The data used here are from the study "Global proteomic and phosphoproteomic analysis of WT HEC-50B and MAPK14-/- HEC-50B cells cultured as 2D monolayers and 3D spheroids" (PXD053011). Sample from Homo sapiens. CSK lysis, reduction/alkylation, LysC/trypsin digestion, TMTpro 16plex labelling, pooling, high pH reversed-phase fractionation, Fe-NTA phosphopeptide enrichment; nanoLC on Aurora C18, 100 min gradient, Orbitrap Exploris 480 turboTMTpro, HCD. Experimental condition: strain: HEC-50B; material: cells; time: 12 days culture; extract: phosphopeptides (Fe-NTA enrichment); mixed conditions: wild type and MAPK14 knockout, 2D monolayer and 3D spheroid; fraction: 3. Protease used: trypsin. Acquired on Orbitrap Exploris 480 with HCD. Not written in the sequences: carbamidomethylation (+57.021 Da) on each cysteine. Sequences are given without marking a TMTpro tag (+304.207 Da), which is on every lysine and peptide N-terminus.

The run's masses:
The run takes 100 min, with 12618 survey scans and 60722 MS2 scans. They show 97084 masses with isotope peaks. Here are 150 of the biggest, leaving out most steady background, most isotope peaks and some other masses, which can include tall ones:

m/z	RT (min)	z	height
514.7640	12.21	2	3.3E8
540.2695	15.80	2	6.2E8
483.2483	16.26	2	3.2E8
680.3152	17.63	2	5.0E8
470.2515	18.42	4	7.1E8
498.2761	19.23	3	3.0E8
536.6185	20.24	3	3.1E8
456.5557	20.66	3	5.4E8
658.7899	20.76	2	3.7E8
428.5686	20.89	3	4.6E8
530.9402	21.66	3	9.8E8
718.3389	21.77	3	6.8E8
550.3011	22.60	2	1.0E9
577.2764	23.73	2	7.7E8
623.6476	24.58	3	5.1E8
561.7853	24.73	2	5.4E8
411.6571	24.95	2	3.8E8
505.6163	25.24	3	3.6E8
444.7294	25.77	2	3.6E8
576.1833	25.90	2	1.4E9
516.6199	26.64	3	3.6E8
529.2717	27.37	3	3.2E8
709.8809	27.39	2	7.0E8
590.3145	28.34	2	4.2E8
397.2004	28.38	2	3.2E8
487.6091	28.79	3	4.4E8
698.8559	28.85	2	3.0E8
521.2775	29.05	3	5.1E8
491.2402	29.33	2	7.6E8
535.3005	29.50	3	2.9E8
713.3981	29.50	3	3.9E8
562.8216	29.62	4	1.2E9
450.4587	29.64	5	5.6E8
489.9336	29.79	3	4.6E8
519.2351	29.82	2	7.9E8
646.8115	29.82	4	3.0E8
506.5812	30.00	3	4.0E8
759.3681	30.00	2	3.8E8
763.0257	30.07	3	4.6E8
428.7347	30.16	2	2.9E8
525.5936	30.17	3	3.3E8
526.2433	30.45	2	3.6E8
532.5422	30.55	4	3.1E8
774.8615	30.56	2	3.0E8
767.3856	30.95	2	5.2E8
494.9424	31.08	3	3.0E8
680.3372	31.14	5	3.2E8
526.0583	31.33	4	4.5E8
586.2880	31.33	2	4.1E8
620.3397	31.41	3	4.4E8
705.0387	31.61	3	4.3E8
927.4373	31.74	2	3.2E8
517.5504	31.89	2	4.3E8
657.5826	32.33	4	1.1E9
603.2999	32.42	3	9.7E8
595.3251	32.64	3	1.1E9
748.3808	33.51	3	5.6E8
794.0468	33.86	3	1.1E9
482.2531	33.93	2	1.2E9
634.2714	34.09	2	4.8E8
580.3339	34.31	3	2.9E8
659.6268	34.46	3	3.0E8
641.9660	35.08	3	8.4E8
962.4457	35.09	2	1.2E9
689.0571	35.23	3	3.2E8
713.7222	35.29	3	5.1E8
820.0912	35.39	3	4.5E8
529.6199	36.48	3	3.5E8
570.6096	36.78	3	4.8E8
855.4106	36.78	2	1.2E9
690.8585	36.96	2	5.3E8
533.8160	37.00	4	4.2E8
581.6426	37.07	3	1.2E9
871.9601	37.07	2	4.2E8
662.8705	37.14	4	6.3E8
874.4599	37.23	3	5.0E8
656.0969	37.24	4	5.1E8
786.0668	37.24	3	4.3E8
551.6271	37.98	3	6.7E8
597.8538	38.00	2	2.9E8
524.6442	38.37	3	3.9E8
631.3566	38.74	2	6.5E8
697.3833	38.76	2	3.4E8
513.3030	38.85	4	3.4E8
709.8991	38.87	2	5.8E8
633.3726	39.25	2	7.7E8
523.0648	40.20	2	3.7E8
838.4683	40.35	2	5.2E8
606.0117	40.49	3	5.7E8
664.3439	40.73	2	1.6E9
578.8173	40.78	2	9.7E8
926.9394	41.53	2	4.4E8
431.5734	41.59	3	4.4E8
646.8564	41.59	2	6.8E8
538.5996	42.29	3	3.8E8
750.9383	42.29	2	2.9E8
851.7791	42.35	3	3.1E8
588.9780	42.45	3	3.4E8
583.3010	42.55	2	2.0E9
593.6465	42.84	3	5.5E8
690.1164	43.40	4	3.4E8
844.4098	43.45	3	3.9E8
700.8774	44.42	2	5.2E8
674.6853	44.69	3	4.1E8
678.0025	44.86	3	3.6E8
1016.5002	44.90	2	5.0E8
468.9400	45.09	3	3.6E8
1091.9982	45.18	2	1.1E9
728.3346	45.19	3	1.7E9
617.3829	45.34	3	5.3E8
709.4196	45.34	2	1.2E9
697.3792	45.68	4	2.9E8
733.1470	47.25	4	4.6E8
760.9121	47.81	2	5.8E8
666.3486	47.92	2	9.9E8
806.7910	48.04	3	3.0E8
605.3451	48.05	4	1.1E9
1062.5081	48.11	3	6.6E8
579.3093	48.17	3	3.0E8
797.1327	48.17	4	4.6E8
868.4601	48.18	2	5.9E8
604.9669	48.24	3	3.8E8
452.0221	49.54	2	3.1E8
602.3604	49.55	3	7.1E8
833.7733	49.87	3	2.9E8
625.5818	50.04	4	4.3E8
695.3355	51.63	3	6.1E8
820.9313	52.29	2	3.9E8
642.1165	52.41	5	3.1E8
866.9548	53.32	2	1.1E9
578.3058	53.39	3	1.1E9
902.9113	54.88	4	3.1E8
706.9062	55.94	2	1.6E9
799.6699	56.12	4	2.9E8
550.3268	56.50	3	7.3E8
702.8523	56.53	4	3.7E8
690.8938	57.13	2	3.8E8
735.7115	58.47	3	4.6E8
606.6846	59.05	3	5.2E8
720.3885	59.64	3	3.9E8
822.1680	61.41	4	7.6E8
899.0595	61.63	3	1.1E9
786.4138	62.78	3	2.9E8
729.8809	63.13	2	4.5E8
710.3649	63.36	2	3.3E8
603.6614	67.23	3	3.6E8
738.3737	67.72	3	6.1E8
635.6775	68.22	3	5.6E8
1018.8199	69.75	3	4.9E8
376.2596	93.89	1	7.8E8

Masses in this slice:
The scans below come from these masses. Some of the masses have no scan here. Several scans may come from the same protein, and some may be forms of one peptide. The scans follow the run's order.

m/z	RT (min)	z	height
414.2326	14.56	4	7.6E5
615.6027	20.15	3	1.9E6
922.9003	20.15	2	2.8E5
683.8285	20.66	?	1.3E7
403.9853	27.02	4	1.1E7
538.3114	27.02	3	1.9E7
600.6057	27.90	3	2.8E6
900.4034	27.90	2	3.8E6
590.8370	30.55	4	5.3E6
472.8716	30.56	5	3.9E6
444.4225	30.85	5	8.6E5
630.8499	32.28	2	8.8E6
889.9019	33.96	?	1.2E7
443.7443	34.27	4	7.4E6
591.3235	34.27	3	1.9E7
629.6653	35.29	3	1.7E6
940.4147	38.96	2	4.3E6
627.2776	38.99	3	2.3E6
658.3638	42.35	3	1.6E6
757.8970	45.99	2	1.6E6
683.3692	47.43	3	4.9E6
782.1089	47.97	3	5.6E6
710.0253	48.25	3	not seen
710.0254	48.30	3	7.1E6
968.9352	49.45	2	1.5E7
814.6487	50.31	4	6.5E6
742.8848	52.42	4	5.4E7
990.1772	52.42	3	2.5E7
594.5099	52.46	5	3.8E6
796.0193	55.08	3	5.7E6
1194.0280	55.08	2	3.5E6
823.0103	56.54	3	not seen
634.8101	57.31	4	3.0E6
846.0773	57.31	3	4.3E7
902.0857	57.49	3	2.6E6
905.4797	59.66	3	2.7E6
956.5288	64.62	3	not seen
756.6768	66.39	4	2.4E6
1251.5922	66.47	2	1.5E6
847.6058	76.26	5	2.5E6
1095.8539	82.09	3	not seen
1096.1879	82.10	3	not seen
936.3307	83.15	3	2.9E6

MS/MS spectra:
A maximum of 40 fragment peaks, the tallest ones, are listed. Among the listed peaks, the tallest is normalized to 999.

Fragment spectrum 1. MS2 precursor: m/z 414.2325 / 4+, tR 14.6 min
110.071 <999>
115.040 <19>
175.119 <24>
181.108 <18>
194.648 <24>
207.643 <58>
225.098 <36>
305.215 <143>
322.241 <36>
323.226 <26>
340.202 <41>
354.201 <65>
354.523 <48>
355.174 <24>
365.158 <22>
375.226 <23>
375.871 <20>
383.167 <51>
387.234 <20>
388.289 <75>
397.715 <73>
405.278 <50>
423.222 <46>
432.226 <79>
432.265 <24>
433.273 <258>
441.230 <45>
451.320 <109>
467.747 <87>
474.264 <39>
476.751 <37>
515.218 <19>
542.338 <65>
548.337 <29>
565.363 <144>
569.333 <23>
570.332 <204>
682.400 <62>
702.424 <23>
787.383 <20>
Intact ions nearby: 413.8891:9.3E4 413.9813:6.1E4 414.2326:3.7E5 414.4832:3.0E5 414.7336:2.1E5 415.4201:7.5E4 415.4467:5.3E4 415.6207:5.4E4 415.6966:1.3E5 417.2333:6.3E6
Peaks accounted for:
y1 +K: 451.32
y2 +N: 565.36
y3 +H: 702.42
y4 2+ +A: 387.23
y6 2+ +SS: 474.26
b1 +Q: 433.27
b2 +H: 570.33
b3 2+ +H: 354.20
b4 2+ +S: 397.72
b5 2+ +S: 441.23
b6 2+ +A: 476.75
y2-NH3: 548.34
b5-H2O 2+: 432.23
b6-H2O 2+: 467.75
a1: 405.28
a2: 542.34
HS internal: 225.10
HSSA internal: 383.17
imm(H): 110.07
whole tag: 305.22
Candidate peptides:
1) QHHSSAHNK [0.99]
Protein: TP53-binding protein 1 (TP53BP1, Q12888)

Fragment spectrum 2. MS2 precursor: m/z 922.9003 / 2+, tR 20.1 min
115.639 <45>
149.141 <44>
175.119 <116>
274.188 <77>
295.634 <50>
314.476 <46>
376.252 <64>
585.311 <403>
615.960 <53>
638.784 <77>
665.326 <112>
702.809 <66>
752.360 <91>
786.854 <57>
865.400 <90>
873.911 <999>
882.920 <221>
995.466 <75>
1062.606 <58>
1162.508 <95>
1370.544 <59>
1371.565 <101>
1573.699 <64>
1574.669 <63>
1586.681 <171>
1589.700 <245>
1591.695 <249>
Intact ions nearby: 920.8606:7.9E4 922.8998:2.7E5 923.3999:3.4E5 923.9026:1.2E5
Peaks accounted for:
y1 +R: 175.12
y2 +V: 274.19
b1 +A: 376.25
b3 +CE: 665.33
b4 +S: 752.36
b8: 1162.51
b9 2+ +N: 638.78
b10 2+ +Q: 702.81
y5-H3PO4: 585.31
y9-H3PO4: 995.47
y12-H3PO4: 1371.57
b12-H3PO4 2+: 786.85
prec-H3PO4 2+: 873.91
Candidate peptides:
1) ACESASHDNQS[Phospho]VR [0.99]
Protein: tRNA methyltransferase 10 homolog A (TRMT10A, Q8TBZ6)

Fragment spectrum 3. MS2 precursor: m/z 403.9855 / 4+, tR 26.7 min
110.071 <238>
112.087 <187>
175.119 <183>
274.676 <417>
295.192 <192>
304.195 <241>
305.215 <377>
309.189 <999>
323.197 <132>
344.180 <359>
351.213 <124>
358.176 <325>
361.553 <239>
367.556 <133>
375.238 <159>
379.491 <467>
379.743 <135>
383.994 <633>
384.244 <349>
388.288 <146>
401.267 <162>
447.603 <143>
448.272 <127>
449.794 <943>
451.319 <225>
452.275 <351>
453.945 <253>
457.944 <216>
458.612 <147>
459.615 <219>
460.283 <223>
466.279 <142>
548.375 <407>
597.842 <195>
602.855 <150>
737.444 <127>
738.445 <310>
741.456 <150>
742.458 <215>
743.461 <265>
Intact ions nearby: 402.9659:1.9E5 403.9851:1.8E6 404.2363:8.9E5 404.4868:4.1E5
Peaks accounted for:
y1 +K: 451.32
y2 +P: 548.38
y4 2+ +PR: 401.27
y5 2+ +P: 449.79
b2 2+ +SR: 274.68
b3 2+ +S[Phospho]: 358.18
b3-H3PO4 2+: 309.19
prec-H3PO4 4+: 379.49
PPR internal: 351.21
imm(R-NH3): 112.09
whole tag: 305.22
prec-H3PO4 4+ isotope: 379.74
Candidate peptides:
1) SRS[Phospho]PPRPK [0.95]
Protein: Splicing factor Cactin (CACTIN, Q8WUQ7)

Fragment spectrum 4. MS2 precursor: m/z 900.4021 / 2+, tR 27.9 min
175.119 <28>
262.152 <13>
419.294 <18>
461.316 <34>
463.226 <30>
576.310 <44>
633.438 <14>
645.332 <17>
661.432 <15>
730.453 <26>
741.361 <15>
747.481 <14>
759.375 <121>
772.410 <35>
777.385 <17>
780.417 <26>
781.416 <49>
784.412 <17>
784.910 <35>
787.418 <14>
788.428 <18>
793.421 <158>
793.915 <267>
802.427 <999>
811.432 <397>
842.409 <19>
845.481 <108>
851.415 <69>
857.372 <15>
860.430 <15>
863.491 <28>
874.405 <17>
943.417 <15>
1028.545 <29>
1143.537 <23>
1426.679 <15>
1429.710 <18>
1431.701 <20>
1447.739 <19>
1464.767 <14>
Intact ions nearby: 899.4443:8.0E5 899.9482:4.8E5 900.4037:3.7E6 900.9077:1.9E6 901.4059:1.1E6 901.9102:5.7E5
Peaks accounted for:
y1 +R: 175.12
y2 +S: 262.15
y4 +SN: 463.23
y5 +L: 576.31
b1 +R: 461.32
b3 +TV: 661.43
y6-H3PO4: 645.33
y7-H3PO4: 759.38
y8-H3PO4: 874.41
b4-H3PO4: 730.45
b5-H3PO4: 845.48
a3: 633.44
prec-H3PO4 2+: 851.42
Candidate peptides:
1) RTVS[Phospho]DNS[Phospho]LSNSR [0.95]
Protein: Formin-binding protein 1 (FNBP1, Q96RU3)

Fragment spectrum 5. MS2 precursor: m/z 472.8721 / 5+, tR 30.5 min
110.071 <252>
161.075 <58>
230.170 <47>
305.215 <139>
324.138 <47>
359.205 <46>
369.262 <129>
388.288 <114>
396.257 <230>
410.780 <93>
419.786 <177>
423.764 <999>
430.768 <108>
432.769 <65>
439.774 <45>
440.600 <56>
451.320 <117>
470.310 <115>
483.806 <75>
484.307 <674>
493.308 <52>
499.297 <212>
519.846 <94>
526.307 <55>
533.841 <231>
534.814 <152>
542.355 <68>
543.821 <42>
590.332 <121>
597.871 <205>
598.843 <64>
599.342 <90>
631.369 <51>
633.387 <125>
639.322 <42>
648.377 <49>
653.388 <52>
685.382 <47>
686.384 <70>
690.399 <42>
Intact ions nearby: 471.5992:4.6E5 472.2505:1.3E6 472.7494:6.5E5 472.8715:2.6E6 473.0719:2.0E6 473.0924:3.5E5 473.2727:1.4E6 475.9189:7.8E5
Peaks accounted for:
y1 +K: 451.32
y4 2+ +PSR: 396.26
b1 2+ +K: 369.26
b2 2+ +T: 419.79
b3 2+ +E: 484.31
b4 2+ +V: 533.84
b5 2+ +Q: 597.87
b6 2+ +A: 633.39
y5-H3PO4 2+: 430.77
y6-H3PO4 2+: 499.30
y7-H3PO4 2+: 534.81
y8-H3PO4 2+: 598.84
y8-NH3 2+: 639.32
y9-H3PO4 2+: 648.38
b2-H2O 2+: 410.78
imm(H): 110.07
whole tag: 305.22
y8-H3PO4 2+ isotope: 599.34
Candidate peptides:
1) KTEVQAHS[Phospho]PSRK [0.98]
Protein: Microtubule-associated protein 2 (MAP2, P11137)

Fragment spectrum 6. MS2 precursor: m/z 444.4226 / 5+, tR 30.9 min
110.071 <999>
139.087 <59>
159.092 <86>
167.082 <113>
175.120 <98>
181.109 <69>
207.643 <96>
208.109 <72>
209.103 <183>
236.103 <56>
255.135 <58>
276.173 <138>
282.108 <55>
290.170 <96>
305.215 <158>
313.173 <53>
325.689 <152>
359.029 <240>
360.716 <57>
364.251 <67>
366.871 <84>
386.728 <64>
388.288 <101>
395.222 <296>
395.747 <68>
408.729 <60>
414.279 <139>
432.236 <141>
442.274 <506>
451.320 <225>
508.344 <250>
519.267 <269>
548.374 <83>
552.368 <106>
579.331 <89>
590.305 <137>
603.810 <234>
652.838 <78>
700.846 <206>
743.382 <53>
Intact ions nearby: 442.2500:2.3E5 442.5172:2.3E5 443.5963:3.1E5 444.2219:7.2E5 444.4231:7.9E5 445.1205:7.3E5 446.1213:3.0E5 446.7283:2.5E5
Peaks accounted for:
y1 +R: 175.12
y3 +WA: 432.24
y4 +S: 519.27
y5 +A: 590.31
y10 2+: 603.81
b1 +H: 442.27
b2 +H: 579.33
b2 2+: 290.17
b3 2+ +A: 325.69
y3-NH3 2+: 208.11
b5-H3PO4 2+: 408.73
a1: 414.28
HA-CO internal: 181.11
HA internal: 209.10
imm(H): 110.07
imm(W): 159.09
whole tag: 305.22
Candidate peptides:
1) HHAPS[Phospho]PPRPEHASWAR with an M+1 precursor [0.99]
Protein: FHF complex subunit HOOK-interacting protein 1B (FHIP1B, Q8N612)

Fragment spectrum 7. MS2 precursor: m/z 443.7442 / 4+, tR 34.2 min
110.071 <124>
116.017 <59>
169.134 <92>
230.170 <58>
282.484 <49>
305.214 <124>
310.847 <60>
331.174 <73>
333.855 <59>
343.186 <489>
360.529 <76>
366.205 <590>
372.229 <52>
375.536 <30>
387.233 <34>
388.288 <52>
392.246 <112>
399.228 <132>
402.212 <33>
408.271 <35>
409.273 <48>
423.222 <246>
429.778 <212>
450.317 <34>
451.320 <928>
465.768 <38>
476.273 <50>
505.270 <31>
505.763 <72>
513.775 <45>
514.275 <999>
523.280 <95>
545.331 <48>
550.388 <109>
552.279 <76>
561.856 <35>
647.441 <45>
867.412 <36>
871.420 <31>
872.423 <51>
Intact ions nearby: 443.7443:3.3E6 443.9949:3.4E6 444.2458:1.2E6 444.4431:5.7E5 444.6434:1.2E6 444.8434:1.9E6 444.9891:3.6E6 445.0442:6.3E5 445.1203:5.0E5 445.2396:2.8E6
Peaks accounted for:
y1 +K: 451.32
y2 +V: 550.39
y3 +P: 647.44
b1 +S: 392.25
b2 +C: 552.28
b4 2+ +HR: 423.22
b4 3+: 282.48
y7-H3PO4 2+: 561.86
b6-H3PO4 2+: 514.28
imm(H): 110.07
whole tag: 305.21
Candidate peptides:
1) SCHRLS[Phospho]PVK [0.99]
Protein: Leucine-rich repeat and calponin homology domain-containing protein 1 (LRCH1, Q9Y2L9)

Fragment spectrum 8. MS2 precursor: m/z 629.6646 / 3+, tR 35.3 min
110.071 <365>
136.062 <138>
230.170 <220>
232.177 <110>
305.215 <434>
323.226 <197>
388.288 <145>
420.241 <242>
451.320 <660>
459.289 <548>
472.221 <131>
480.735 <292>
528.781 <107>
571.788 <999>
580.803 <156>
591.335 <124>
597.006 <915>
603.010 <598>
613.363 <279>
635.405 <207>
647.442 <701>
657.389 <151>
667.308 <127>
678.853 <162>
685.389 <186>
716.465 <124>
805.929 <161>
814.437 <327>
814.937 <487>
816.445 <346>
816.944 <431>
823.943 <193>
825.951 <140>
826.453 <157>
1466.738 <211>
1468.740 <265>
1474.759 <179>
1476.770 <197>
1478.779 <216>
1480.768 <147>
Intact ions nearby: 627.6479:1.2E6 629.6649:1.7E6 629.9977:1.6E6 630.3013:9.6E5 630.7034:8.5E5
Compared with scan 7, this peptide measures about 115.02 Da heavier. Recurring here: that scan's y1 and y3. Shifted by that mass, divided by the ion's charge: that scan's b2 to 667.31 (b3 here), b4 2+ to 480.74 (b5 2+ here).
Peaks accounted for:
y1 +K: 451.32
y3 +PV: 647.44
y4 +S[Phospho]: 814.44
b1 +D: 420.24
b3 +SC: 667.31
b5 2+ +HR: 480.74
y4-H3PO4: 716.47
y9-H3PO4 2+: 685.39
b5-NH3 2+: 472.22
b7-H3PO4 2+: 571.79
prec-H3PO4 3+: 597.01
imm(H): 110.07
whole tag: 305.22
Candidate peptides:
1) DSCHRLS[Phospho]PVK [0.99]
Protein: Leucine-rich repeat and calponin homology domain-containing protein 1 (LRCH1, Q9Y2L9)

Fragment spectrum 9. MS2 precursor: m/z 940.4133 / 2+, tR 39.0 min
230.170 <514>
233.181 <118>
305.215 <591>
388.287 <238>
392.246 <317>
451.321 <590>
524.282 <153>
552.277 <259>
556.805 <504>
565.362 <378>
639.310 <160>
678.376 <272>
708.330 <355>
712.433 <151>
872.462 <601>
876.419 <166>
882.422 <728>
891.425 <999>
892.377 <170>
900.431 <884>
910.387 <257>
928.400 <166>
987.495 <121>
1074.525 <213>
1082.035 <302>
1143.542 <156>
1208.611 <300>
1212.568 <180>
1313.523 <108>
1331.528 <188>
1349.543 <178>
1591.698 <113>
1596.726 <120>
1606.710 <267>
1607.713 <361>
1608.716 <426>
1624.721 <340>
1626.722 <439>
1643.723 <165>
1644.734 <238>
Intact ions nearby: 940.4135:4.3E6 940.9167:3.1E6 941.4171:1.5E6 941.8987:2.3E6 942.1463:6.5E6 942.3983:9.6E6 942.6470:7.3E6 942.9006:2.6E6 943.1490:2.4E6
Peaks accounted for:
y1 +K: 451.32
y2 +N: 565.36
y3 +F: 712.43
y4 +C: 872.46
y5 +D: 987.50
y6 +S: 1074.53
b1 +S: 392.25
b2 +C: 552.28
b3 +S: 639.31
y7-H3PO4: 1143.54
b4-H3PO4: 708.33
b6-H3PO4: 910.39
b9-H3PO4: 1331.53
a2: 524.28
prec-H3PO4 2+: 891.43
whole tag: 305.22
Candidate peptides:
1) SCSS[Phospho]SDCFNK [0.90]
2) SCSSS[Phospho]DCFNK [0.05]
Protein: DCN1-like protein 4 (DCUN1D4, Q92564)

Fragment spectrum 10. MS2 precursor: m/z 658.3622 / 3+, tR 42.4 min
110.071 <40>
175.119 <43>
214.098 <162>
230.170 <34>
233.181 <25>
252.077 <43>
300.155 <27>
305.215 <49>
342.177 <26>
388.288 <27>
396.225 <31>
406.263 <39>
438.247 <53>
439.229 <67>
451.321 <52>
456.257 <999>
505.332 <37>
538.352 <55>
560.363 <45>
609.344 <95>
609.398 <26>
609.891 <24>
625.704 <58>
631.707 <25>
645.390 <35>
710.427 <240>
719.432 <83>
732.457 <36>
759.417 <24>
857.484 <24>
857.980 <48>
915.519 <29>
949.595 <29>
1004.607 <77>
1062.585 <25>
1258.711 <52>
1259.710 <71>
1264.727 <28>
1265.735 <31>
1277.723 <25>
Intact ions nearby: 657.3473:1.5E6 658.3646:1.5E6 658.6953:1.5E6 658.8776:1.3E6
Peaks accounted for:
y1 +R: 175.12
y4 +PPS: 456.26
b1 +T: 406.26
b2 +V: 505.33
b8 2+: 759.42
y3-NH3: 342.18
y4-H2O: 438.25
y4-NH3: 439.23
b4-H3PO4: 645.39
b8-H3PO4 2+: 710.43
prec-H3PO4 3+: 625.70
whole tag: 305.22
Candidate peptides:
1) TVAS[Phospho]IKNDPPSR [0.90]
Protein: Kinesin-like protein KIF2A (KIF2A, O00139)

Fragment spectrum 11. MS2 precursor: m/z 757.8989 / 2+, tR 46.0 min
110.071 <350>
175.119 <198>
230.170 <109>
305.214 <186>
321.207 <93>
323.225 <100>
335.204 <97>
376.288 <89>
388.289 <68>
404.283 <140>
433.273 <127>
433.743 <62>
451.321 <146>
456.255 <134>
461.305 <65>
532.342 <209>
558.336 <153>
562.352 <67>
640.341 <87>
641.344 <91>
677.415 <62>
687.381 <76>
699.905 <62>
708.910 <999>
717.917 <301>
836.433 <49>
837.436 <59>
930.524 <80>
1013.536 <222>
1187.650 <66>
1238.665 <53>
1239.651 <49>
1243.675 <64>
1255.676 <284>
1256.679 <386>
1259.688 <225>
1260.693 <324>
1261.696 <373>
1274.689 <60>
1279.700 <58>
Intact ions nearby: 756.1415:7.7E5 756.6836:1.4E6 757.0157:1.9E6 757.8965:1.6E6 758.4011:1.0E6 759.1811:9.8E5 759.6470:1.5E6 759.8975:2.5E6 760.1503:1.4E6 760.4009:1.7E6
Peaks accounted for:
y1 +R: 175.12
y5: 558.34
y6 +E: 687.38
b1 +V: 404.28
b2 +G: 461.31
b3 +T: 562.35
y10-H3PO4: 1013.54
b7-H3PO4: 930.52
a1: 376.29
prec-H3PO4 2+: 708.91
whole tag: 305.21
Candidate peptides:
1) VGTVS[Phospho]EAQLAR [0.98]
Protein: Myoferlin (MYOF, Q9NZM1)

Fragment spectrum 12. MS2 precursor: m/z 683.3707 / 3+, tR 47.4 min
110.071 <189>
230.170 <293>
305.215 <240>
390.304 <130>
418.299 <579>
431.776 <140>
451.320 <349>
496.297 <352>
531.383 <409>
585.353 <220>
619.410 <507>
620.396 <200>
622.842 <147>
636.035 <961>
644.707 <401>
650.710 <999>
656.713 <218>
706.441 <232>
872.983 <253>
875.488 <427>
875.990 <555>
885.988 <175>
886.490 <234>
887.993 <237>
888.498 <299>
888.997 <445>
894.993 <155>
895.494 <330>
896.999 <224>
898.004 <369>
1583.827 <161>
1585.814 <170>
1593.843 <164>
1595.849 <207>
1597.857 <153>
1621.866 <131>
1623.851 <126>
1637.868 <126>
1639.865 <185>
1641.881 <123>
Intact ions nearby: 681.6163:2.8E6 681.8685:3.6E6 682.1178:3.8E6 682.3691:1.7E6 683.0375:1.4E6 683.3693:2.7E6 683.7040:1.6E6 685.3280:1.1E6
Peaks accounted for:
y1 +K: 451.32
y3 +PA: 619.41
y4 +S: 706.44
y5 2+ +R: 431.78
y6 2+ +E: 496.30
b1 +L: 418.30
b2 +I: 531.38
b8-H3PO4 2+: 622.84
a1: 390.30
prec-H3PO4 3+: 650.71
whole tag: 305.22
Candidate peptides:
1) LITS[Phospho]EEERSPAK [0.70]
2) LIT[Phospho]SEEERSPAK [0.25]
Protein: TP53-binding protein 1 (TP53BP1, Q12888)

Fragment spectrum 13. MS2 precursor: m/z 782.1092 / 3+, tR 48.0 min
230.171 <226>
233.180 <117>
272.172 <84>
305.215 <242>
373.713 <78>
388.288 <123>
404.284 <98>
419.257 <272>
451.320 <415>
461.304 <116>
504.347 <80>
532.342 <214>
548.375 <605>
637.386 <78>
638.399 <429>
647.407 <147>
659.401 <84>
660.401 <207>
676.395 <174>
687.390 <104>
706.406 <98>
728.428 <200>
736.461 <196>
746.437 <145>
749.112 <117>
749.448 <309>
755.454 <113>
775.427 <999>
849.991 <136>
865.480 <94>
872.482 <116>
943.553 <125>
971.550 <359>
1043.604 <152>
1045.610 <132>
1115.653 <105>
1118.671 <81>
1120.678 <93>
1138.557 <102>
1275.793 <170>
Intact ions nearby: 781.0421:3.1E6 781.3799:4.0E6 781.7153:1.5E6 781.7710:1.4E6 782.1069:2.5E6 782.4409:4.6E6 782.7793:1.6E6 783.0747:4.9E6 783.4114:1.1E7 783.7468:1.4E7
Peaks accounted for:
y1 +K: 451.32
y2 +P: 548.38
y6 2+: 687.39
b1 +N: 419.26
b2 +L: 532.34
b3 +Q: 660.40
b4 +D: 775.43
b5 +P: 872.48
b6 +V: 971.55
y4-H3PO4: 746.44
y6-H3PO4: 1275.79
y6-H3PO4 2+: 638.40
y8-H3PO4 2+: 736.46
b10-H3PO4 2+: 849.99
a2: 504.35
a6: 943.55
prec-H3PO4 3+: 749.45
PKE internal: 659.40
whole tag: 305.22
Candidate peptides:
1) NLQDPVPKES[Phospho]PK [0.99]
Protein: Centromere-associated protein E (CENPE, Q02224)

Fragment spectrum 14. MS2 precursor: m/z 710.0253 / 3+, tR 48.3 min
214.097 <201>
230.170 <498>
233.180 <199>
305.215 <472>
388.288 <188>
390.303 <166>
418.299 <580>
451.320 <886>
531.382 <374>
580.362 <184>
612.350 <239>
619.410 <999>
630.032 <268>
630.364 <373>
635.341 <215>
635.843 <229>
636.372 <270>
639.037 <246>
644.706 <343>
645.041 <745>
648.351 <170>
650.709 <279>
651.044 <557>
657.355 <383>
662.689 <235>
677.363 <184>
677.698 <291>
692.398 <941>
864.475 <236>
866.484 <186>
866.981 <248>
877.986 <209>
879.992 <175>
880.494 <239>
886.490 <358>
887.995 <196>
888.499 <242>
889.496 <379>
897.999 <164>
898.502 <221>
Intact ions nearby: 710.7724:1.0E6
Peaks accounted for:
y1 +K: 451.32
y3 +PA: 619.41
b1 +L: 418.30
b2 +I: 531.38
a1: 390.30
prec-H3PO4 3+: 677.36
whole tag: 305.22
prec-H3PO4 3+ isotope: 677.70
Candidate peptides:
1) LITS[Phospho]EEERS[Phospho]PAK [0.65]
2) LIT[Phospho]SEEERS[Phospho]PAK [0.20]
3) LIT[Phospho]S[Phospho]EEERSPAK [0.05]
Protein: TP53-binding protein 1 (TP53BP1, Q12888)

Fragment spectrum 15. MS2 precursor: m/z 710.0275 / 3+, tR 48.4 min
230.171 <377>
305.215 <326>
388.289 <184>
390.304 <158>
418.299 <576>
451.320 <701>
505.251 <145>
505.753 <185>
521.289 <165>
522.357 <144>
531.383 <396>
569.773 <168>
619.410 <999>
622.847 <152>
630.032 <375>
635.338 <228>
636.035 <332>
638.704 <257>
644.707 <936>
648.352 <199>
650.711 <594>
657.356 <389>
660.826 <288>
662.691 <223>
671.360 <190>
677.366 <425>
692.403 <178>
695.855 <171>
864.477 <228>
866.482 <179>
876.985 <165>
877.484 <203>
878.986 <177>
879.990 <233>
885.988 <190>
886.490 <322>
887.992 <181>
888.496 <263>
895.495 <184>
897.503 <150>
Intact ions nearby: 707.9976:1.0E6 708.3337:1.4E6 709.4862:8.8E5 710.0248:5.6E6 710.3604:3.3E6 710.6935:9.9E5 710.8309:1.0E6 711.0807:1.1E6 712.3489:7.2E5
Peaks accounted for:
y1 +K: 451.32
y2 +A: 522.36
y3 +P: 619.41
b1 +L: 418.30
b2 +I: 531.38
b8-H3PO4 2+: 622.85
a1: 390.30
prec-H3PO4 3+: 677.37
whole tag: 305.22
Candidate peptides:
1) LITS[Phospho]EEERS[Phospho]PAK [0.75]
2) LIT[Phospho]SEEERS[Phospho]PAK [0.20]
Protein: TP53-binding protein 1 (TP53BP1, Q12888)

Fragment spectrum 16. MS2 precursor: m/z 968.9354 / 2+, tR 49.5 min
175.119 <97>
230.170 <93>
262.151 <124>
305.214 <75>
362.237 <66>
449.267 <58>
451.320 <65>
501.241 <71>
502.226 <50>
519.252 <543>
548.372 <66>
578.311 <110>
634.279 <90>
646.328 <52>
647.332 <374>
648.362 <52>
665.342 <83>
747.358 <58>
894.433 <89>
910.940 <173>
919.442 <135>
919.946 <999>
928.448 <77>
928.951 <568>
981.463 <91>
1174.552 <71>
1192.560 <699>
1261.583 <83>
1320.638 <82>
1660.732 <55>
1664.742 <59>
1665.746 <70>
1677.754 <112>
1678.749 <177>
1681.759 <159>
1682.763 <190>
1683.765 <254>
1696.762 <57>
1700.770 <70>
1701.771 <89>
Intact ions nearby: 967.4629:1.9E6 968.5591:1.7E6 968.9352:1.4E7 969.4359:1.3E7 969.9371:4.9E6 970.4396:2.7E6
Peaks accounted for:
y1 +R: 175.12
y2 +S: 262.15
y4 +QE: 519.25
y5 +D: 634.28
y6 +L: 747.36
y7 +F: 894.43
y8 +S: 981.46
y10 +PN: 1192.56
b1 +G: 362.24
b2 +S: 449.27
b3 +E: 578.31
y4-H2O: 501.24
y4-NH3: 502.23
y10-H2O: 1174.55
y11-H3PO4: 1261.58
b4-H3PO4: 647.33
b10-H3PO4: 1320.64
prec-H3PO4 2+: 919.95
whole tag: 305.21
Candidate peptides:
1) GSES[Phospho]PNSFLDQESR [0.99]
Protein: Connector enhancer of kinase suppressor of ras 3 (CNKSR3, Q6P9H4) (or a close relative)

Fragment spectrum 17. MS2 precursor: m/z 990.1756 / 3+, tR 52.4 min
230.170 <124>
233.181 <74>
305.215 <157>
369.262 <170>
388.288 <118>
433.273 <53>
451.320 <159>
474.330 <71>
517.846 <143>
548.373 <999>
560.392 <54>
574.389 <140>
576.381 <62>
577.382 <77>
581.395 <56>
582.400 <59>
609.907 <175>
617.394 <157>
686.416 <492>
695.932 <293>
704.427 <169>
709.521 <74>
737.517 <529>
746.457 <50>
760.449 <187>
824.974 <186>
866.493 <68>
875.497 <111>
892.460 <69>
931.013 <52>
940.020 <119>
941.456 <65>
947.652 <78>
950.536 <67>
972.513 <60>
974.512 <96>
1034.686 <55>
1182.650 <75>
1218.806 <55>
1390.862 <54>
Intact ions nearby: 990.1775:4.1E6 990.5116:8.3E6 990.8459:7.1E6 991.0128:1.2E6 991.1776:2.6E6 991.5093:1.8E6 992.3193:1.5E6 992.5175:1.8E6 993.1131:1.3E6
Peaks accounted for:
y1 +K: 451.32
y2 +P: 548.37
b1 +K: 737.52
b1 2+: 369.26
b3 +PL: 947.65
b3 2+: 474.33
b4 +S: 1034.69
b4 2+: 517.85
b5 2+ +L: 574.39
b6 +A: 1218.81
b6 2+: 609.91
b8 +GD: 1390.86
b8 2+: 695.93
b9 2+ +E: 760.45
b10 2+ +E: 824.97
b11 2+ +T: 875.50
b12 2+ +E: 940.02
y3-H3PO4: 617.39
y4-H3PO4: 704.43
b11-H2O 2+: 866.49
b12-H2O 2+: 931.01
a1: 709.52
whole tag: 305.22
Candidate peptides:
1) KPLSLAGDEETECQSS[Phospho]PK [0.95]
Protein: tRNA 2'-phosphotransferase 1 (TRPT1, Q86TN4)

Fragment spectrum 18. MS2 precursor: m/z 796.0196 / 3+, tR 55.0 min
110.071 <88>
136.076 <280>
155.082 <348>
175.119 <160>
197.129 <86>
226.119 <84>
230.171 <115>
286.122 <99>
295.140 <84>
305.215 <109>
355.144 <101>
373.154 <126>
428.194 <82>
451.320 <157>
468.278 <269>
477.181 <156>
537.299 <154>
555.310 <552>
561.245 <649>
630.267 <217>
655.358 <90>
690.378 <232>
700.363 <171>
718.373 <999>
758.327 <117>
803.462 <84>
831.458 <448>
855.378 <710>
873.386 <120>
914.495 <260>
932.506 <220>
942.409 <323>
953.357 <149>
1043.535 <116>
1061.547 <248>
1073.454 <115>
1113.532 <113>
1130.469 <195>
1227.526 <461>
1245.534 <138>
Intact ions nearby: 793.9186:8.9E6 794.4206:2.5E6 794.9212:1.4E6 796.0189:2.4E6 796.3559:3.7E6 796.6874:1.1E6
Peaks accounted for:
y1 +R: 175.12
y4 +PCE: 561.25
y7 +PQS[Phospho]: 953.36
y7 2+: 477.18
b1 +Y: 468.28
b2 +S: 555.31
b3 +Y: 718.37
b4 +L: 831.46
b5 +T: 932.51
b6 +E: 1061.55
y5-H3PO4: 630.27
y6-H3PO4: 758.33
y7-H3PO4: 855.38
y7-H3PO4 2+: 428.19
y8-H3PO4: 942.41
y9-H3PO4: 1073.45
y10-H3PO4: 1130.47
y11-H3PO4: 1227.53
b2-H2O: 537.30
b3-H2O: 700.36
b5-H2O: 914.50
b6-H2O: 1043.54
a3: 690.38
a4: 803.46
PG internal: 155.08
PQ internal: 226.12
PGM internal: 286.12
PGMS internal: 373.15
imm(Y): 136.08
whole tag: 305.22
Candidate peptides:
1) YSYLTEPGMSPQS[Phospho]PCER [0.99]
Protein: Isoform 2 of Ankyrin-3 (ANK3, Q12955-4) (or a close relative)

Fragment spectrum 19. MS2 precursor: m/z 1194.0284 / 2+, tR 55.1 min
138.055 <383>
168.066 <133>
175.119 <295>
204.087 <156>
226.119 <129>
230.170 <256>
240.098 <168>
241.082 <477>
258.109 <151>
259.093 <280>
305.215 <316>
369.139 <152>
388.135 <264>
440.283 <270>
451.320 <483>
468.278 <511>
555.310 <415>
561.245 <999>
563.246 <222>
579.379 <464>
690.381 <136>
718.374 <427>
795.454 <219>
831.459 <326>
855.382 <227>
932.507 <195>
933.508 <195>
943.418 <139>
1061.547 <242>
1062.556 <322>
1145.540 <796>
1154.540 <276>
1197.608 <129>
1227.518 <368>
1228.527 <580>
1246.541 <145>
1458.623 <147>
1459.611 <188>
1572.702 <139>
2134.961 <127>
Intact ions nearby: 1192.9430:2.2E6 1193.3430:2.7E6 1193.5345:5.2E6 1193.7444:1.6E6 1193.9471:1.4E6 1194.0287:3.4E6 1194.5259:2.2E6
Peaks accounted for:
y1 +R: 175.12
y4 +PCE: 561.25
b1 +Y: 468.28
b2 +S: 555.31
b3 +Y: 718.37
b4 +L: 831.46
b5 +T: 932.51
b6 +E: 1061.55
y7-H3PO4: 855.38
y11-H3PO4: 1227.52
b8-H2O: 1197.61
a1: 440.28
a3: 690.38
whole tag: 305.22
b5 isotope: 933.51
b6 isotope: 1062.56
y11-H3PO4 isotope: 1228.53
Candidate peptides:
1) YSYLTEPGMSPQS[Phospho]PCER with an M+1 precursor [0.90]
Protein: Isoform 2 of Ankyrin-3 (ANK3, Q12955-4) (or a close relative)

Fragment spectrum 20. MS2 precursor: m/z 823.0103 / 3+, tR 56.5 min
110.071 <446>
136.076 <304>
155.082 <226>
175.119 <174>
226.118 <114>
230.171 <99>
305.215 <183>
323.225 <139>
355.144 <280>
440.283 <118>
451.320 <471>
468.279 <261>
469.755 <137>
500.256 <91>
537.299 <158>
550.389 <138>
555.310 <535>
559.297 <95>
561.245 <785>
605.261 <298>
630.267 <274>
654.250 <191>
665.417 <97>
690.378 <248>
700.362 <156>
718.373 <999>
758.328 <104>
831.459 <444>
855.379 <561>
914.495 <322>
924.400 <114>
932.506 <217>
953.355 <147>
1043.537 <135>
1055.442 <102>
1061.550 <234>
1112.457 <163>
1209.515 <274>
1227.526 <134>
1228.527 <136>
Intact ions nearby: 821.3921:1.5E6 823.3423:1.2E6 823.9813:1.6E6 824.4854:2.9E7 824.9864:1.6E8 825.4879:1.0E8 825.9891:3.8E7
Peaks accounted for:
y1 +R: 175.12
y4 +PCE: 561.25
y7 +PQS[Phospho]: 953.36
b1 +Y: 468.28
b2 +S: 555.31
b3 +Y: 718.37
b4 +L: 831.46
b5 +T: 932.51
b6 +E: 1061.55
y5-H3PO4: 630.27
y6-H3PO4: 758.33
y7-H3PO4: 855.38
y11-H3PO4 2+: 654.25
b2-H2O: 537.30
b3-H2O: 700.36
b5-H2O: 914.50
b6-H2O: 1043.54
a1: 440.28
a3: 690.38
PG internal: 155.08
PQ internal: 226.12
imm(Y): 136.08
whole tag: 305.22
Candidate peptides:
1) YSYLTEPGMS[Phospho]PQS[Phospho]PCER with an M+1 precursor [0.99]
Protein: Isoform 2 of Ankyrin-3 (ANK3, Q12955-4) (or a close relative)

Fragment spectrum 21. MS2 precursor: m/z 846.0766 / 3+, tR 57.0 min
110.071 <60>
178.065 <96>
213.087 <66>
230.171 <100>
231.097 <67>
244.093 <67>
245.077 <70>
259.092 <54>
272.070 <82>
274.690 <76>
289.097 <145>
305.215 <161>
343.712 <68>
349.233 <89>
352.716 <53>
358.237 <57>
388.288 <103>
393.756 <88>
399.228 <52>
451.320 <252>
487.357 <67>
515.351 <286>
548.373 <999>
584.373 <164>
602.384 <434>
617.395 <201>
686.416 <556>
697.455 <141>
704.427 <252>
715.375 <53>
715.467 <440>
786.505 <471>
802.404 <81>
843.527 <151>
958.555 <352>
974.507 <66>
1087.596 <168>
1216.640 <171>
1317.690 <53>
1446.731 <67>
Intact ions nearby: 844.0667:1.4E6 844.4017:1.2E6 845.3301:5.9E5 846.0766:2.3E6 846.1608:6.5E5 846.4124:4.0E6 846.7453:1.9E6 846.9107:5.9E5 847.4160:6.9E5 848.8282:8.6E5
Relative to scan 17, the neutral mass is about 432.30 Da lighter. The peaks in common include that scan's y1 and y2. Moved by the same mass: that scan's b3 to 515.35 (b2 here), b4 to 602.38 (b3 here), b6 to 786.51 (b5 here), b8 to 958.56 (b7 here).
Peaks accounted for:
y1 +K: 451.32
y2 +P: 548.37
y2 2+: 274.69
y3 +S[Phospho]: 715.38
y4 +S: 802.40
b2 +PL: 515.35
b3 +S: 602.38
b4 +L: 715.47
b5 +A: 786.51
b6 +G: 843.53
b7 +D: 958.56
b8 +E: 1087.60
b9 +E: 1216.64
b10 +T: 1317.69
b11 +E: 1446.73
y3-H3PO4: 617.40
y4-H3PO4: 704.43
y4-H3PO4 2+: 352.72
b3-H2O: 584.37
b4-H2O: 697.46
a2: 487.36
ET-H2O internal: 213.09
ET internal: 231.10
AGD internal: 244.09
DE internal: 245.08
EE internal: 259.09
CQ internal: 289.10
whole tag: 305.22
Candidate peptides:
1) PLSLAGDEETECQSS[Phospho]PK [0.99]
Protein: tRNA 2'-phosphotransferase 1 (TRPT1, Q86TN4)

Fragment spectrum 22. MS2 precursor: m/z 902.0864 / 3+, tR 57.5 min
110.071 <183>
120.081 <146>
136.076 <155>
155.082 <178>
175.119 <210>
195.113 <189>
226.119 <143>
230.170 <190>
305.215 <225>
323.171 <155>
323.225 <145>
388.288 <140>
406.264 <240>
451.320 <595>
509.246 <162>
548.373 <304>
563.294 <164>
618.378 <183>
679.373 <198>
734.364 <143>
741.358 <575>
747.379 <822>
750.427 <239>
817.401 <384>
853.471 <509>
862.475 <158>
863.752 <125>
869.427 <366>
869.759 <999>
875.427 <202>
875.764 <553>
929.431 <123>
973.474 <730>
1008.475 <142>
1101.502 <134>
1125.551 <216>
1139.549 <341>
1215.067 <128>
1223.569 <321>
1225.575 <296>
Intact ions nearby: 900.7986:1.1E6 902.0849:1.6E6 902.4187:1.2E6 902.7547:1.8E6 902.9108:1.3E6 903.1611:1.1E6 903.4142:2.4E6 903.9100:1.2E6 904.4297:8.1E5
Peaks accounted for:
y1 +R: 175.12
y5: 563.29
y7 +PS: 747.38
y9 +PE: 973.47
b1 +T: 406.26
b3 +WS: 679.37
b7: 1125.55
b10 2+ +GER: 734.36
y11-H3PO4: 1139.55
y14-H3PO4 2+: 741.36
b12-H3PO4 2+: 817.40
prec-H3PO4 3+: 869.43
imm(F): 120.08
imm(Y): 136.08
whole tag: 305.22
prec-H3PO4 3+ isotope: 869.76
Candidate peptides:
1) TWSAPYDGERPS[Phospho]PEPSPFGSR [0.90]
Protein: FHF complex subunit HOOK-interacting protein 1B (FHIP1B, Q8N612)

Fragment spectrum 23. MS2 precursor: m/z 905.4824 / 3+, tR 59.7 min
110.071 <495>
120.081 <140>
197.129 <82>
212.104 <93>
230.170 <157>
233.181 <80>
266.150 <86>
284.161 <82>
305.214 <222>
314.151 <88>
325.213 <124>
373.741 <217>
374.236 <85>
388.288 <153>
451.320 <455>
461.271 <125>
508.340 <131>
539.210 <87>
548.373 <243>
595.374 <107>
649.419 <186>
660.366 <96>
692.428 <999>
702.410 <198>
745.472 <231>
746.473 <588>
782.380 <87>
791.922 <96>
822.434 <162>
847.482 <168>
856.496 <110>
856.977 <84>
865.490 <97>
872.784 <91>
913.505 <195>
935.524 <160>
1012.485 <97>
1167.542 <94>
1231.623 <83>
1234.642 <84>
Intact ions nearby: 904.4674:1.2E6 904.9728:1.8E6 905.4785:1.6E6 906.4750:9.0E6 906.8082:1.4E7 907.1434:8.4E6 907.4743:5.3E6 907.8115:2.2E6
Peaks accounted for:
y1 +K: 451.32
y2 +G: 508.34
y3 +S: 595.37
y4 +P: 692.43
b5-H3PO4: 702.41
b5-H2O: 782.38
b7-H3PO4: 913.51
VPS-H2O internal: 266.15
VPS internal: 284.16
imm(H): 110.07
imm(F): 120.08
whole tag: 305.21
Candidate peptides:
1) SIGAS[Phospho]PNPFSVHTATAVPSGK with an M+1 precursor [0.45]
2) S[Phospho]IGASPNPFSVHTATAVPSGK with an M+1 precursor [0.40]
Protein: DNA polymerase alpha catalytic subunit (POLA1, P09884)

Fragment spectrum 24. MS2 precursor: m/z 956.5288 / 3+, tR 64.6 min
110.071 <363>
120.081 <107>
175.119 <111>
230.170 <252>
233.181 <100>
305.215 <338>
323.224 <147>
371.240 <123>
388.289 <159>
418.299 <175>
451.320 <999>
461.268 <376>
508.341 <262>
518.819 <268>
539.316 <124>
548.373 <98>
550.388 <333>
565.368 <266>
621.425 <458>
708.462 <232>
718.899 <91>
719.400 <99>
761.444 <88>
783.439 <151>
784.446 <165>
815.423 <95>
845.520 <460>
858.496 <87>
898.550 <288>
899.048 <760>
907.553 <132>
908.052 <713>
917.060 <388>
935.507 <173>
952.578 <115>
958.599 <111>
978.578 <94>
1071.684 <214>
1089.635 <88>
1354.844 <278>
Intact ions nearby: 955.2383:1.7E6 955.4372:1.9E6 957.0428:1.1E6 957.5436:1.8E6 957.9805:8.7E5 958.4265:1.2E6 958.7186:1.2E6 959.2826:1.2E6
Peaks accounted for:
y1 +K: 451.32
y2 +V: 550.39
y3 +A: 621.43
y6 +DEI: 978.58
b4-H3PO4 2+: 518.82
b8-H3PO4 2+: 718.90
b9-H2O 2+: 815.42
whole tag: 305.22
b8-H3PO4 2+ isotope: 719.40
Candidate peptides:
1) KETS[Phospho]PESSLIQDEIAVK with an M+1 precursor [0.80]
2) KET[Phospho]SPESSLIQDEIAVK with an M+1 precursor [0.05]
Protein: Microtubule-associated protein 2 (MAP2, P11137)

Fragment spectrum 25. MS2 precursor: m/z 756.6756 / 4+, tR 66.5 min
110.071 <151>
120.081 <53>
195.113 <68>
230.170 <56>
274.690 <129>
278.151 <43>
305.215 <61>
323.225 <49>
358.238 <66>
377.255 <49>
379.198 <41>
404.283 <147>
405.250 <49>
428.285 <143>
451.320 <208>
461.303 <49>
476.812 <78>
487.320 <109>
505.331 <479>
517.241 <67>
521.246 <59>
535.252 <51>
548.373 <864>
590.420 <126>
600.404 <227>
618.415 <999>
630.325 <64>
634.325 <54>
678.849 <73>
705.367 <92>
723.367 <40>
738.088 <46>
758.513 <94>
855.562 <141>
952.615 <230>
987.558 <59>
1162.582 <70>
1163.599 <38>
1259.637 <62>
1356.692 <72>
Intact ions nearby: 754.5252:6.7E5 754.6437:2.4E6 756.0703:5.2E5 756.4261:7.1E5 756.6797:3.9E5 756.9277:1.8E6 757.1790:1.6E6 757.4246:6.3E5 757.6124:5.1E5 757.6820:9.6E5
Peaks accounted for:
y1 +K: 451.32
y2 +P: 548.37
y2 2+: 274.69
y4 +PI: 758.51
y5 +P: 855.56
y5 2+: 428.29
y6 +P: 952.62
y6 2+: 476.81
b1 +V: 404.28
b2 +T: 505.33
b3 +I: 618.42
b2-H2O: 487.32
b3-H2O: 600.40
b17-H3PO4 2+: 987.56
a3: 590.42
PP internal: 195.11
PPPS internal: 379.20
IPPP internal: 405.25
imm(H): 110.07
whole tag: 305.22
Candidate peptides:
1) VTIPPPSSSVAISNHVT[Phospho]PPPIPK [0.25]
2) VTIPPPS[Phospho]SSVAISNHVTPPPIPK [0.20]
3) VTIPPPSS[Phospho]SVAISNHVTPPPIPK [0.15]
4) VTIPPPSSS[Phospho]VAISNHVTPPPIPK [0.15]
Protein: Adaptin ear-binding coat-associated protein 1 (NECAP1, Q8NC96), if the peptide is right

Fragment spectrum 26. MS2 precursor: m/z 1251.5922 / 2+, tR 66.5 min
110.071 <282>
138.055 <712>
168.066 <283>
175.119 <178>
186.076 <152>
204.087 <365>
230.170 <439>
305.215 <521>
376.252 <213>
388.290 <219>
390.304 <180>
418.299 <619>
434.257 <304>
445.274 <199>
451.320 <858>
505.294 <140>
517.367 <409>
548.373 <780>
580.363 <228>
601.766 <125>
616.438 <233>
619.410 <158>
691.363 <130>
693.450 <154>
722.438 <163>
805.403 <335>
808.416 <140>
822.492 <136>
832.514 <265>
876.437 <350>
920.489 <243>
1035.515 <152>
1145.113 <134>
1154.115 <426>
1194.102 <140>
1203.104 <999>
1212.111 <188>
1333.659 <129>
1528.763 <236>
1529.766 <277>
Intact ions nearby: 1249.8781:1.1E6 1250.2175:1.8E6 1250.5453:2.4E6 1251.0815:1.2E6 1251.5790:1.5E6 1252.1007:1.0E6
Peaks accounted for:
y1 +R: 175.12
y8: 920.49
y9 +D: 1035.52
b1 +E: 434.26
b2 +A: 505.29
b4 +GE: 691.36
b5 +N: 805.40
b6 +A: 876.44
y14-H3PO4: 1528.76
whole tag: 305.22
y14-H3PO4 isotope: 1529.77
Candidate peptides:
1) EAGENAPVLS[Phospho]DDELVSMSVR [0.90]
Protein: Transcription factor MafK (MAFK, O60675)

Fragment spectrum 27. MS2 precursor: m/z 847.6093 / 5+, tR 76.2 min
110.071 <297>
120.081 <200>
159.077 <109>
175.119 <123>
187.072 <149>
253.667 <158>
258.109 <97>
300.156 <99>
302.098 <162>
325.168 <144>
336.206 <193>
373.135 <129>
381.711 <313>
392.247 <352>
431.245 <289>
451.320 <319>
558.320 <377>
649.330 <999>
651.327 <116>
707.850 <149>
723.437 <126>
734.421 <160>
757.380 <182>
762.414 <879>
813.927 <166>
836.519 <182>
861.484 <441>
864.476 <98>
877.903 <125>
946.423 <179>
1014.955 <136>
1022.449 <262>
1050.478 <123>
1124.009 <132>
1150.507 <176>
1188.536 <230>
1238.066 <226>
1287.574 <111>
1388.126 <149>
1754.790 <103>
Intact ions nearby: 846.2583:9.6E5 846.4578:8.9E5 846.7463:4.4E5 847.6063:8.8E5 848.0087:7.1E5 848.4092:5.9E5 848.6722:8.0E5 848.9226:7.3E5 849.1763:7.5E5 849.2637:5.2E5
Peaks accounted for:
y1 +R: 175.12
y9: 1022.45
y10 +Q: 1150.51
y11 +H: 1287.57
b1 +S: 392.25
b3 +PC: 649.33
b4 +I: 762.41
b5 +V: 861.48
a4: 734.42
AS internal: 159.08
AD internal: 187.07
ADA internal: 258.11
LAD internal: 300.16
DAD internal: 302.10
ADAD internal: 373.14
imm(H): 110.07
imm(F): 120.08
Candidate peptides:
1) SPCIVLADADLDNAVEFAHHGVFYHQGQCCIAASR with an M+1 precursor [0.50]
2) SPCIVLADADLDNAVEFAHHGVFYHQ[Deamidated]GQCCIAASR [0.05]
Protein: Aldehyde dehydrogenase 1A1 (ALDH1A1, P00352), if the peptide is right

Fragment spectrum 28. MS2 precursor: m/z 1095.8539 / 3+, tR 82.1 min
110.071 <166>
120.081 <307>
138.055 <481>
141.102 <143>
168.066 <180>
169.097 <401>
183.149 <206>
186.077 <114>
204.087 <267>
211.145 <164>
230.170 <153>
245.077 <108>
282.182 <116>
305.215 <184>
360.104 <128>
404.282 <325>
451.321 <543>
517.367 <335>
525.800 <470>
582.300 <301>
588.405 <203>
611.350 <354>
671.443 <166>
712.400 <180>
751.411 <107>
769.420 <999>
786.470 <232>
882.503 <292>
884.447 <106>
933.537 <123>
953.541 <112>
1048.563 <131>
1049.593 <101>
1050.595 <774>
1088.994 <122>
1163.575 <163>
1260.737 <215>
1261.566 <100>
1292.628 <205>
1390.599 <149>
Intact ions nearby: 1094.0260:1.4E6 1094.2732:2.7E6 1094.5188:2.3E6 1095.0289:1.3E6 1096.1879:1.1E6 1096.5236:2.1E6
Peaks accounted for:
y1 +K: 451.32
y2 +C: 611.35
y3 +T: 712.40
y5 +IG: 882.50
y6 +A: 953.54
y7 +P: 1050.60
y7 2+: 525.80
y9 +PL: 1260.74
b1 +V: 404.28
b2 +L: 517.37
b3 +A: 588.41
b4 +T[Phospho]: 769.42
b5 +D: 884.45
b8 +FDD: 1261.57
b9 +E: 1390.60
b4-H3PO4: 671.44
b4-H2O: 751.41
b5-H3PO4: 786.47
b6-H3PO4: 933.54
b7-H3PO4: 1048.56
b9-H3PO4: 1292.63
PA-CO internal: 141.10
PA internal: 169.10
PL-CO internal: 183.15
PL internal: 211.15
DE internal: 245.08
LPA internal: 282.18
DDE internal: 360.10
imm(F): 120.08
whole tag: 305.22
Candidate peptides:
1) VLAT[Phospho]DFDDEFDDEEPLPAIGTCK [0.99]
Protein: Formin-binding protein 1 (FNBP1, Q96RU3)

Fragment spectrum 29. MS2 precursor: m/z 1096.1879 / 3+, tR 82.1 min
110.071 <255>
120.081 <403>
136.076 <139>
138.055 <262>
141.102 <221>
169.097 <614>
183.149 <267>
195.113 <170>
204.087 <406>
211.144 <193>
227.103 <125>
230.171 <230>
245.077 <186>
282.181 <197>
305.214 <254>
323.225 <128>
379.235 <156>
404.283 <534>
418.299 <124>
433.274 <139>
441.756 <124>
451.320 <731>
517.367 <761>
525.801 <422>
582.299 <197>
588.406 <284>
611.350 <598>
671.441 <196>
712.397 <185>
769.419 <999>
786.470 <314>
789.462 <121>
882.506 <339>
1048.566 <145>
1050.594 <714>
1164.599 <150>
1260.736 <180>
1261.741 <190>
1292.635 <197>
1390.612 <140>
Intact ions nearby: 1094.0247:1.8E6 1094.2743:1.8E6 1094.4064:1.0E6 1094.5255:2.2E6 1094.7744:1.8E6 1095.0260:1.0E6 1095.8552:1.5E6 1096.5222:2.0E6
Peaks accounted for:
y1 +K: 451.32
y2 +C: 611.35
y3 +T: 712.40
y5 +IG: 882.51
y5 2+: 441.76
y7 +PA: 1050.59
y7 2+: 525.80
y9 +PL: 1260.74
b1 +V: 404.28
b2 +L: 517.37
b3 +A: 588.41
b4 +T[Phospho]: 769.42
b9: 1390.61
b4-H3PO4: 671.44
b5-H3PO4: 786.47
b7-H3PO4: 1048.57
b9-H3PO4: 1292.64
PA-CO internal: 141.10
PA internal: 169.10
PL-CO internal: 183.15
PL internal: 211.14
EP internal: 227.10
DE internal: 245.08
LPA internal: 282.18
PLPA internal: 379.24
imm(F): 120.08
whole tag: 305.21
y9 isotope: 1261.74
Candidate peptides:
1) VLAT[Phospho]DFDDEFDDEEPLPAIGTCK with an M+1 precursor [0.99]
Protein: Formin-binding protein 1 (FNBP1, Q96RU3)

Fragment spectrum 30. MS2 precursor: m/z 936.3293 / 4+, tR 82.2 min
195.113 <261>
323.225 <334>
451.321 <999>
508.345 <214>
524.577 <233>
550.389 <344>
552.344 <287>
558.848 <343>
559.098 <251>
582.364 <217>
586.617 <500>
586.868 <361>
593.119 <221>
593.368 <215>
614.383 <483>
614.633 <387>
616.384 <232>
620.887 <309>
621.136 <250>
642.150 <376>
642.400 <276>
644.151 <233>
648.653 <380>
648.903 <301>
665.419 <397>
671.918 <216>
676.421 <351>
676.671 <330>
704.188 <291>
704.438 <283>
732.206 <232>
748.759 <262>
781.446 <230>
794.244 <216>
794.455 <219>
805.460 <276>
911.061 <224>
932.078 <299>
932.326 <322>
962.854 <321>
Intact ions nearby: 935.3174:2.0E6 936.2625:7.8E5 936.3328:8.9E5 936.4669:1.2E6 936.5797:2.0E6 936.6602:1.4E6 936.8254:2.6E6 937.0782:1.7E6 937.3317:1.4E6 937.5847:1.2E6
Peaks accounted for: nothing assigned
Candidate peptides: unidentified

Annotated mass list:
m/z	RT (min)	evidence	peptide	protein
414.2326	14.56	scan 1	QHHSSAHNK	TP53BP1
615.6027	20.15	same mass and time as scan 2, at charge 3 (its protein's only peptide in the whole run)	ACESASHDNQS[Phospho]VR	TRMT10A (rests on one peptide)
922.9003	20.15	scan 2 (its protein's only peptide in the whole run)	ACESASHDNQS[Phospho]VR	TRMT10A (rests on one peptide)
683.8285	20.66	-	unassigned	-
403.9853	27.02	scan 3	SRS[Phospho]PPRPK	CACTIN
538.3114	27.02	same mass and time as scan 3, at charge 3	SRS[Phospho]PPRPK	CACTIN
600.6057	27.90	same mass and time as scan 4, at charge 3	RTVS[Phospho]DNS[Phospho]LSNSR	FNBP1
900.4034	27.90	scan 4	RTVS[Phospho]DNS[Phospho]LSNSR	FNBP1
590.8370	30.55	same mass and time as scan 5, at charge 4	KTEVQAHS[Phospho]PSRK	MAP2
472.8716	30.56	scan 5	KTEVQAHS[Phospho]PSRK	MAP2
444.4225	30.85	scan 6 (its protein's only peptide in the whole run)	HHAPS[Phospho]PPRPEHASWAR with an M+1 precursor	FHIP1B (rests on one peptide)
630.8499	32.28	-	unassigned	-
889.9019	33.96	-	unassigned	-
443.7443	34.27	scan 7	SCHRLS[Phospho]PVK	LRCH1
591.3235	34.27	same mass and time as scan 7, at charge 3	SCHRLS[Phospho]PVK	LRCH1
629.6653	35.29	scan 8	DSCHRLS[Phospho]PVK	LRCH1
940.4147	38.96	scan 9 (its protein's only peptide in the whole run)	SCSS[Phospho]SDCFNK (site uncertain)	DCUN1D4 (rests on one peptide)
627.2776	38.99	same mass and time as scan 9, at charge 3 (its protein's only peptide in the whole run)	SCSS[Phospho]SDCFNK (site uncertain)	DCUN1D4 (rests on one peptide)
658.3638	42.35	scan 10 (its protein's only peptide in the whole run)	TVAS[Phospho]IKNDPPSR	KIF2A (rests on one peptide)
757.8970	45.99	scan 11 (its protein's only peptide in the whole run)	VGTVS[Phospho]EAQLAR	MYOF (rests on one peptide)
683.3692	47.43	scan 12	LITS[Phospho]EEERSPAK (site uncertain)	TP53BP1
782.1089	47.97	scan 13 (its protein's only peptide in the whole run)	NLQDPVPKES[Phospho]PK	CENPE (rests on one peptide)
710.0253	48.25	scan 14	LITS[Phospho]EEERS[Phospho]PAK (site uncertain)	TP53BP1
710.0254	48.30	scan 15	LITS[Phospho]EEERS[Phospho]PAK (site uncertain)	TP53BP1
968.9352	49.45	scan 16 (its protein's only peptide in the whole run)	GSES[Phospho]PNSFLDQESR	CNKSR3 (or a close relative) (rests on one peptide)
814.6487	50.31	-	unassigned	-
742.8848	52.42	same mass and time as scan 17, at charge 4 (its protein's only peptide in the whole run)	KPLSLAGDEETECQSS[Phospho]PK	TRPT1 (rests on one peptide)
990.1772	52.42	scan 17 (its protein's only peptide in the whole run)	KPLSLAGDEETECQSS[Phospho]PK	TRPT1 (rests on one peptide)
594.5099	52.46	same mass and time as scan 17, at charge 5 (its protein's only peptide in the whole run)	KPLSLAGDEETECQSS[Phospho]PK	TRPT1 (rests on one peptide)
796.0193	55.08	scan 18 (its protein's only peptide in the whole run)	YSYLTEPGMSPQS[Phospho]PCER	ANK3 (or a close relative) (rests on one peptide)
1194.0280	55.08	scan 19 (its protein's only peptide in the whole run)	YSYLTEPGMSPQS[Phospho]PCER with an M+1 precursor	ANK3 (or a close relative) (rests on one peptide)
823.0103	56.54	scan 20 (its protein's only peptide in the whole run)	YSYLTEPGMS[Phospho]PQS[Phospho]PCER with an M+1 precursor	ANK3 (or a close relative) (rests on one peptide)
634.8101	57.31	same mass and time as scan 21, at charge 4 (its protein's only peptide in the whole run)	PLSLAGDEETECQSS[Phospho]PK	TRPT1 (rests on one peptide)
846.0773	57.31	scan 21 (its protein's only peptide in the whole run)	PLSLAGDEETECQSS[Phospho]PK	TRPT1 (rests on one peptide)
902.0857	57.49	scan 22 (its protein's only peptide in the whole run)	TWSAPYDGERPS[Phospho]PEPSPFGSR	FHIP1B (rests on one peptide)
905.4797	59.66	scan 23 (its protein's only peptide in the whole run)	SIGAS[Phospho]PNPFSVHTATAVPSGK with an M+1 precursor (site uncertain)	POLA1 (rests on one peptide)
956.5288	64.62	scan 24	KETS[Phospho]PESSLIQDEIAVK with an M+1 precursor (site uncertain)	MAP2
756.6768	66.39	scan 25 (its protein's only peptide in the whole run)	VTIPPPSSSVAISNHVT[Phospho]PPPIPK (only a guess)	NECAP1, if the peptide is right (rests on one peptide)
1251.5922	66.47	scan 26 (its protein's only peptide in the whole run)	EAGENAPVLS[Phospho]DDELVSMSVR	MAFK (rests on one peptide)
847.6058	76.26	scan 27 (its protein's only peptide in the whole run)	SPCIVLADADLDNAVEFAHHGVFYHQGQCCIAASR with an M+1 precursor (uncertain)	ALDH1A1, if the peptide is right (rests on one peptide)
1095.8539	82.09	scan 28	VLAT[Phospho]DFDDEFDDEEPLPAIGTCK	FNBP1
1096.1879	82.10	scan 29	VLAT[Phospho]DFDDEFDDEEPLPAIGTCK with an M+1 precursor	FNBP1
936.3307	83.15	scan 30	unassigned	-

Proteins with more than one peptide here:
- Scans 1, 12, 14 and 15: 2 peptides of TP53-binding protein 1 (TP53BP1, Q12888). These scans cover residues 1670-1681 and 1902-1910 of its 1972 residues.
- Scans 4, 28 and 29: 2 peptides of Formin-binding protein 1 (FNBP1, Q96RU3). These scans cover residues 293-304 and 534-556 of its 617 residues.
- Scans 5 and 24: 2 peptides of Microtubule-associated protein 2 (MAP2, P11137). These scans cover residues 1152-1168 and 1473-1484 of its 1827 residues.
- Scans 6 and 22: 2 peptides of FHF complex subunit HOOK-interacting protein 1B (FHIP1B, Q8N612). These scans cover residues 463-478 and 571-591 of its 972 residues.
- Scans 7 and 8: 2 peptides of Leucine-rich repeat and calponin homology domain-containing protein 1 (LRCH1, Q9Y2L9). These scans cover residues 364-373 of its 728 residues.
- Scans 17 and 21: 2 peptides of tRNA 2'-phosphotransferase 1 (TRPT1, Q86TN4). These scans cover residues 225-242 of its 253 residues.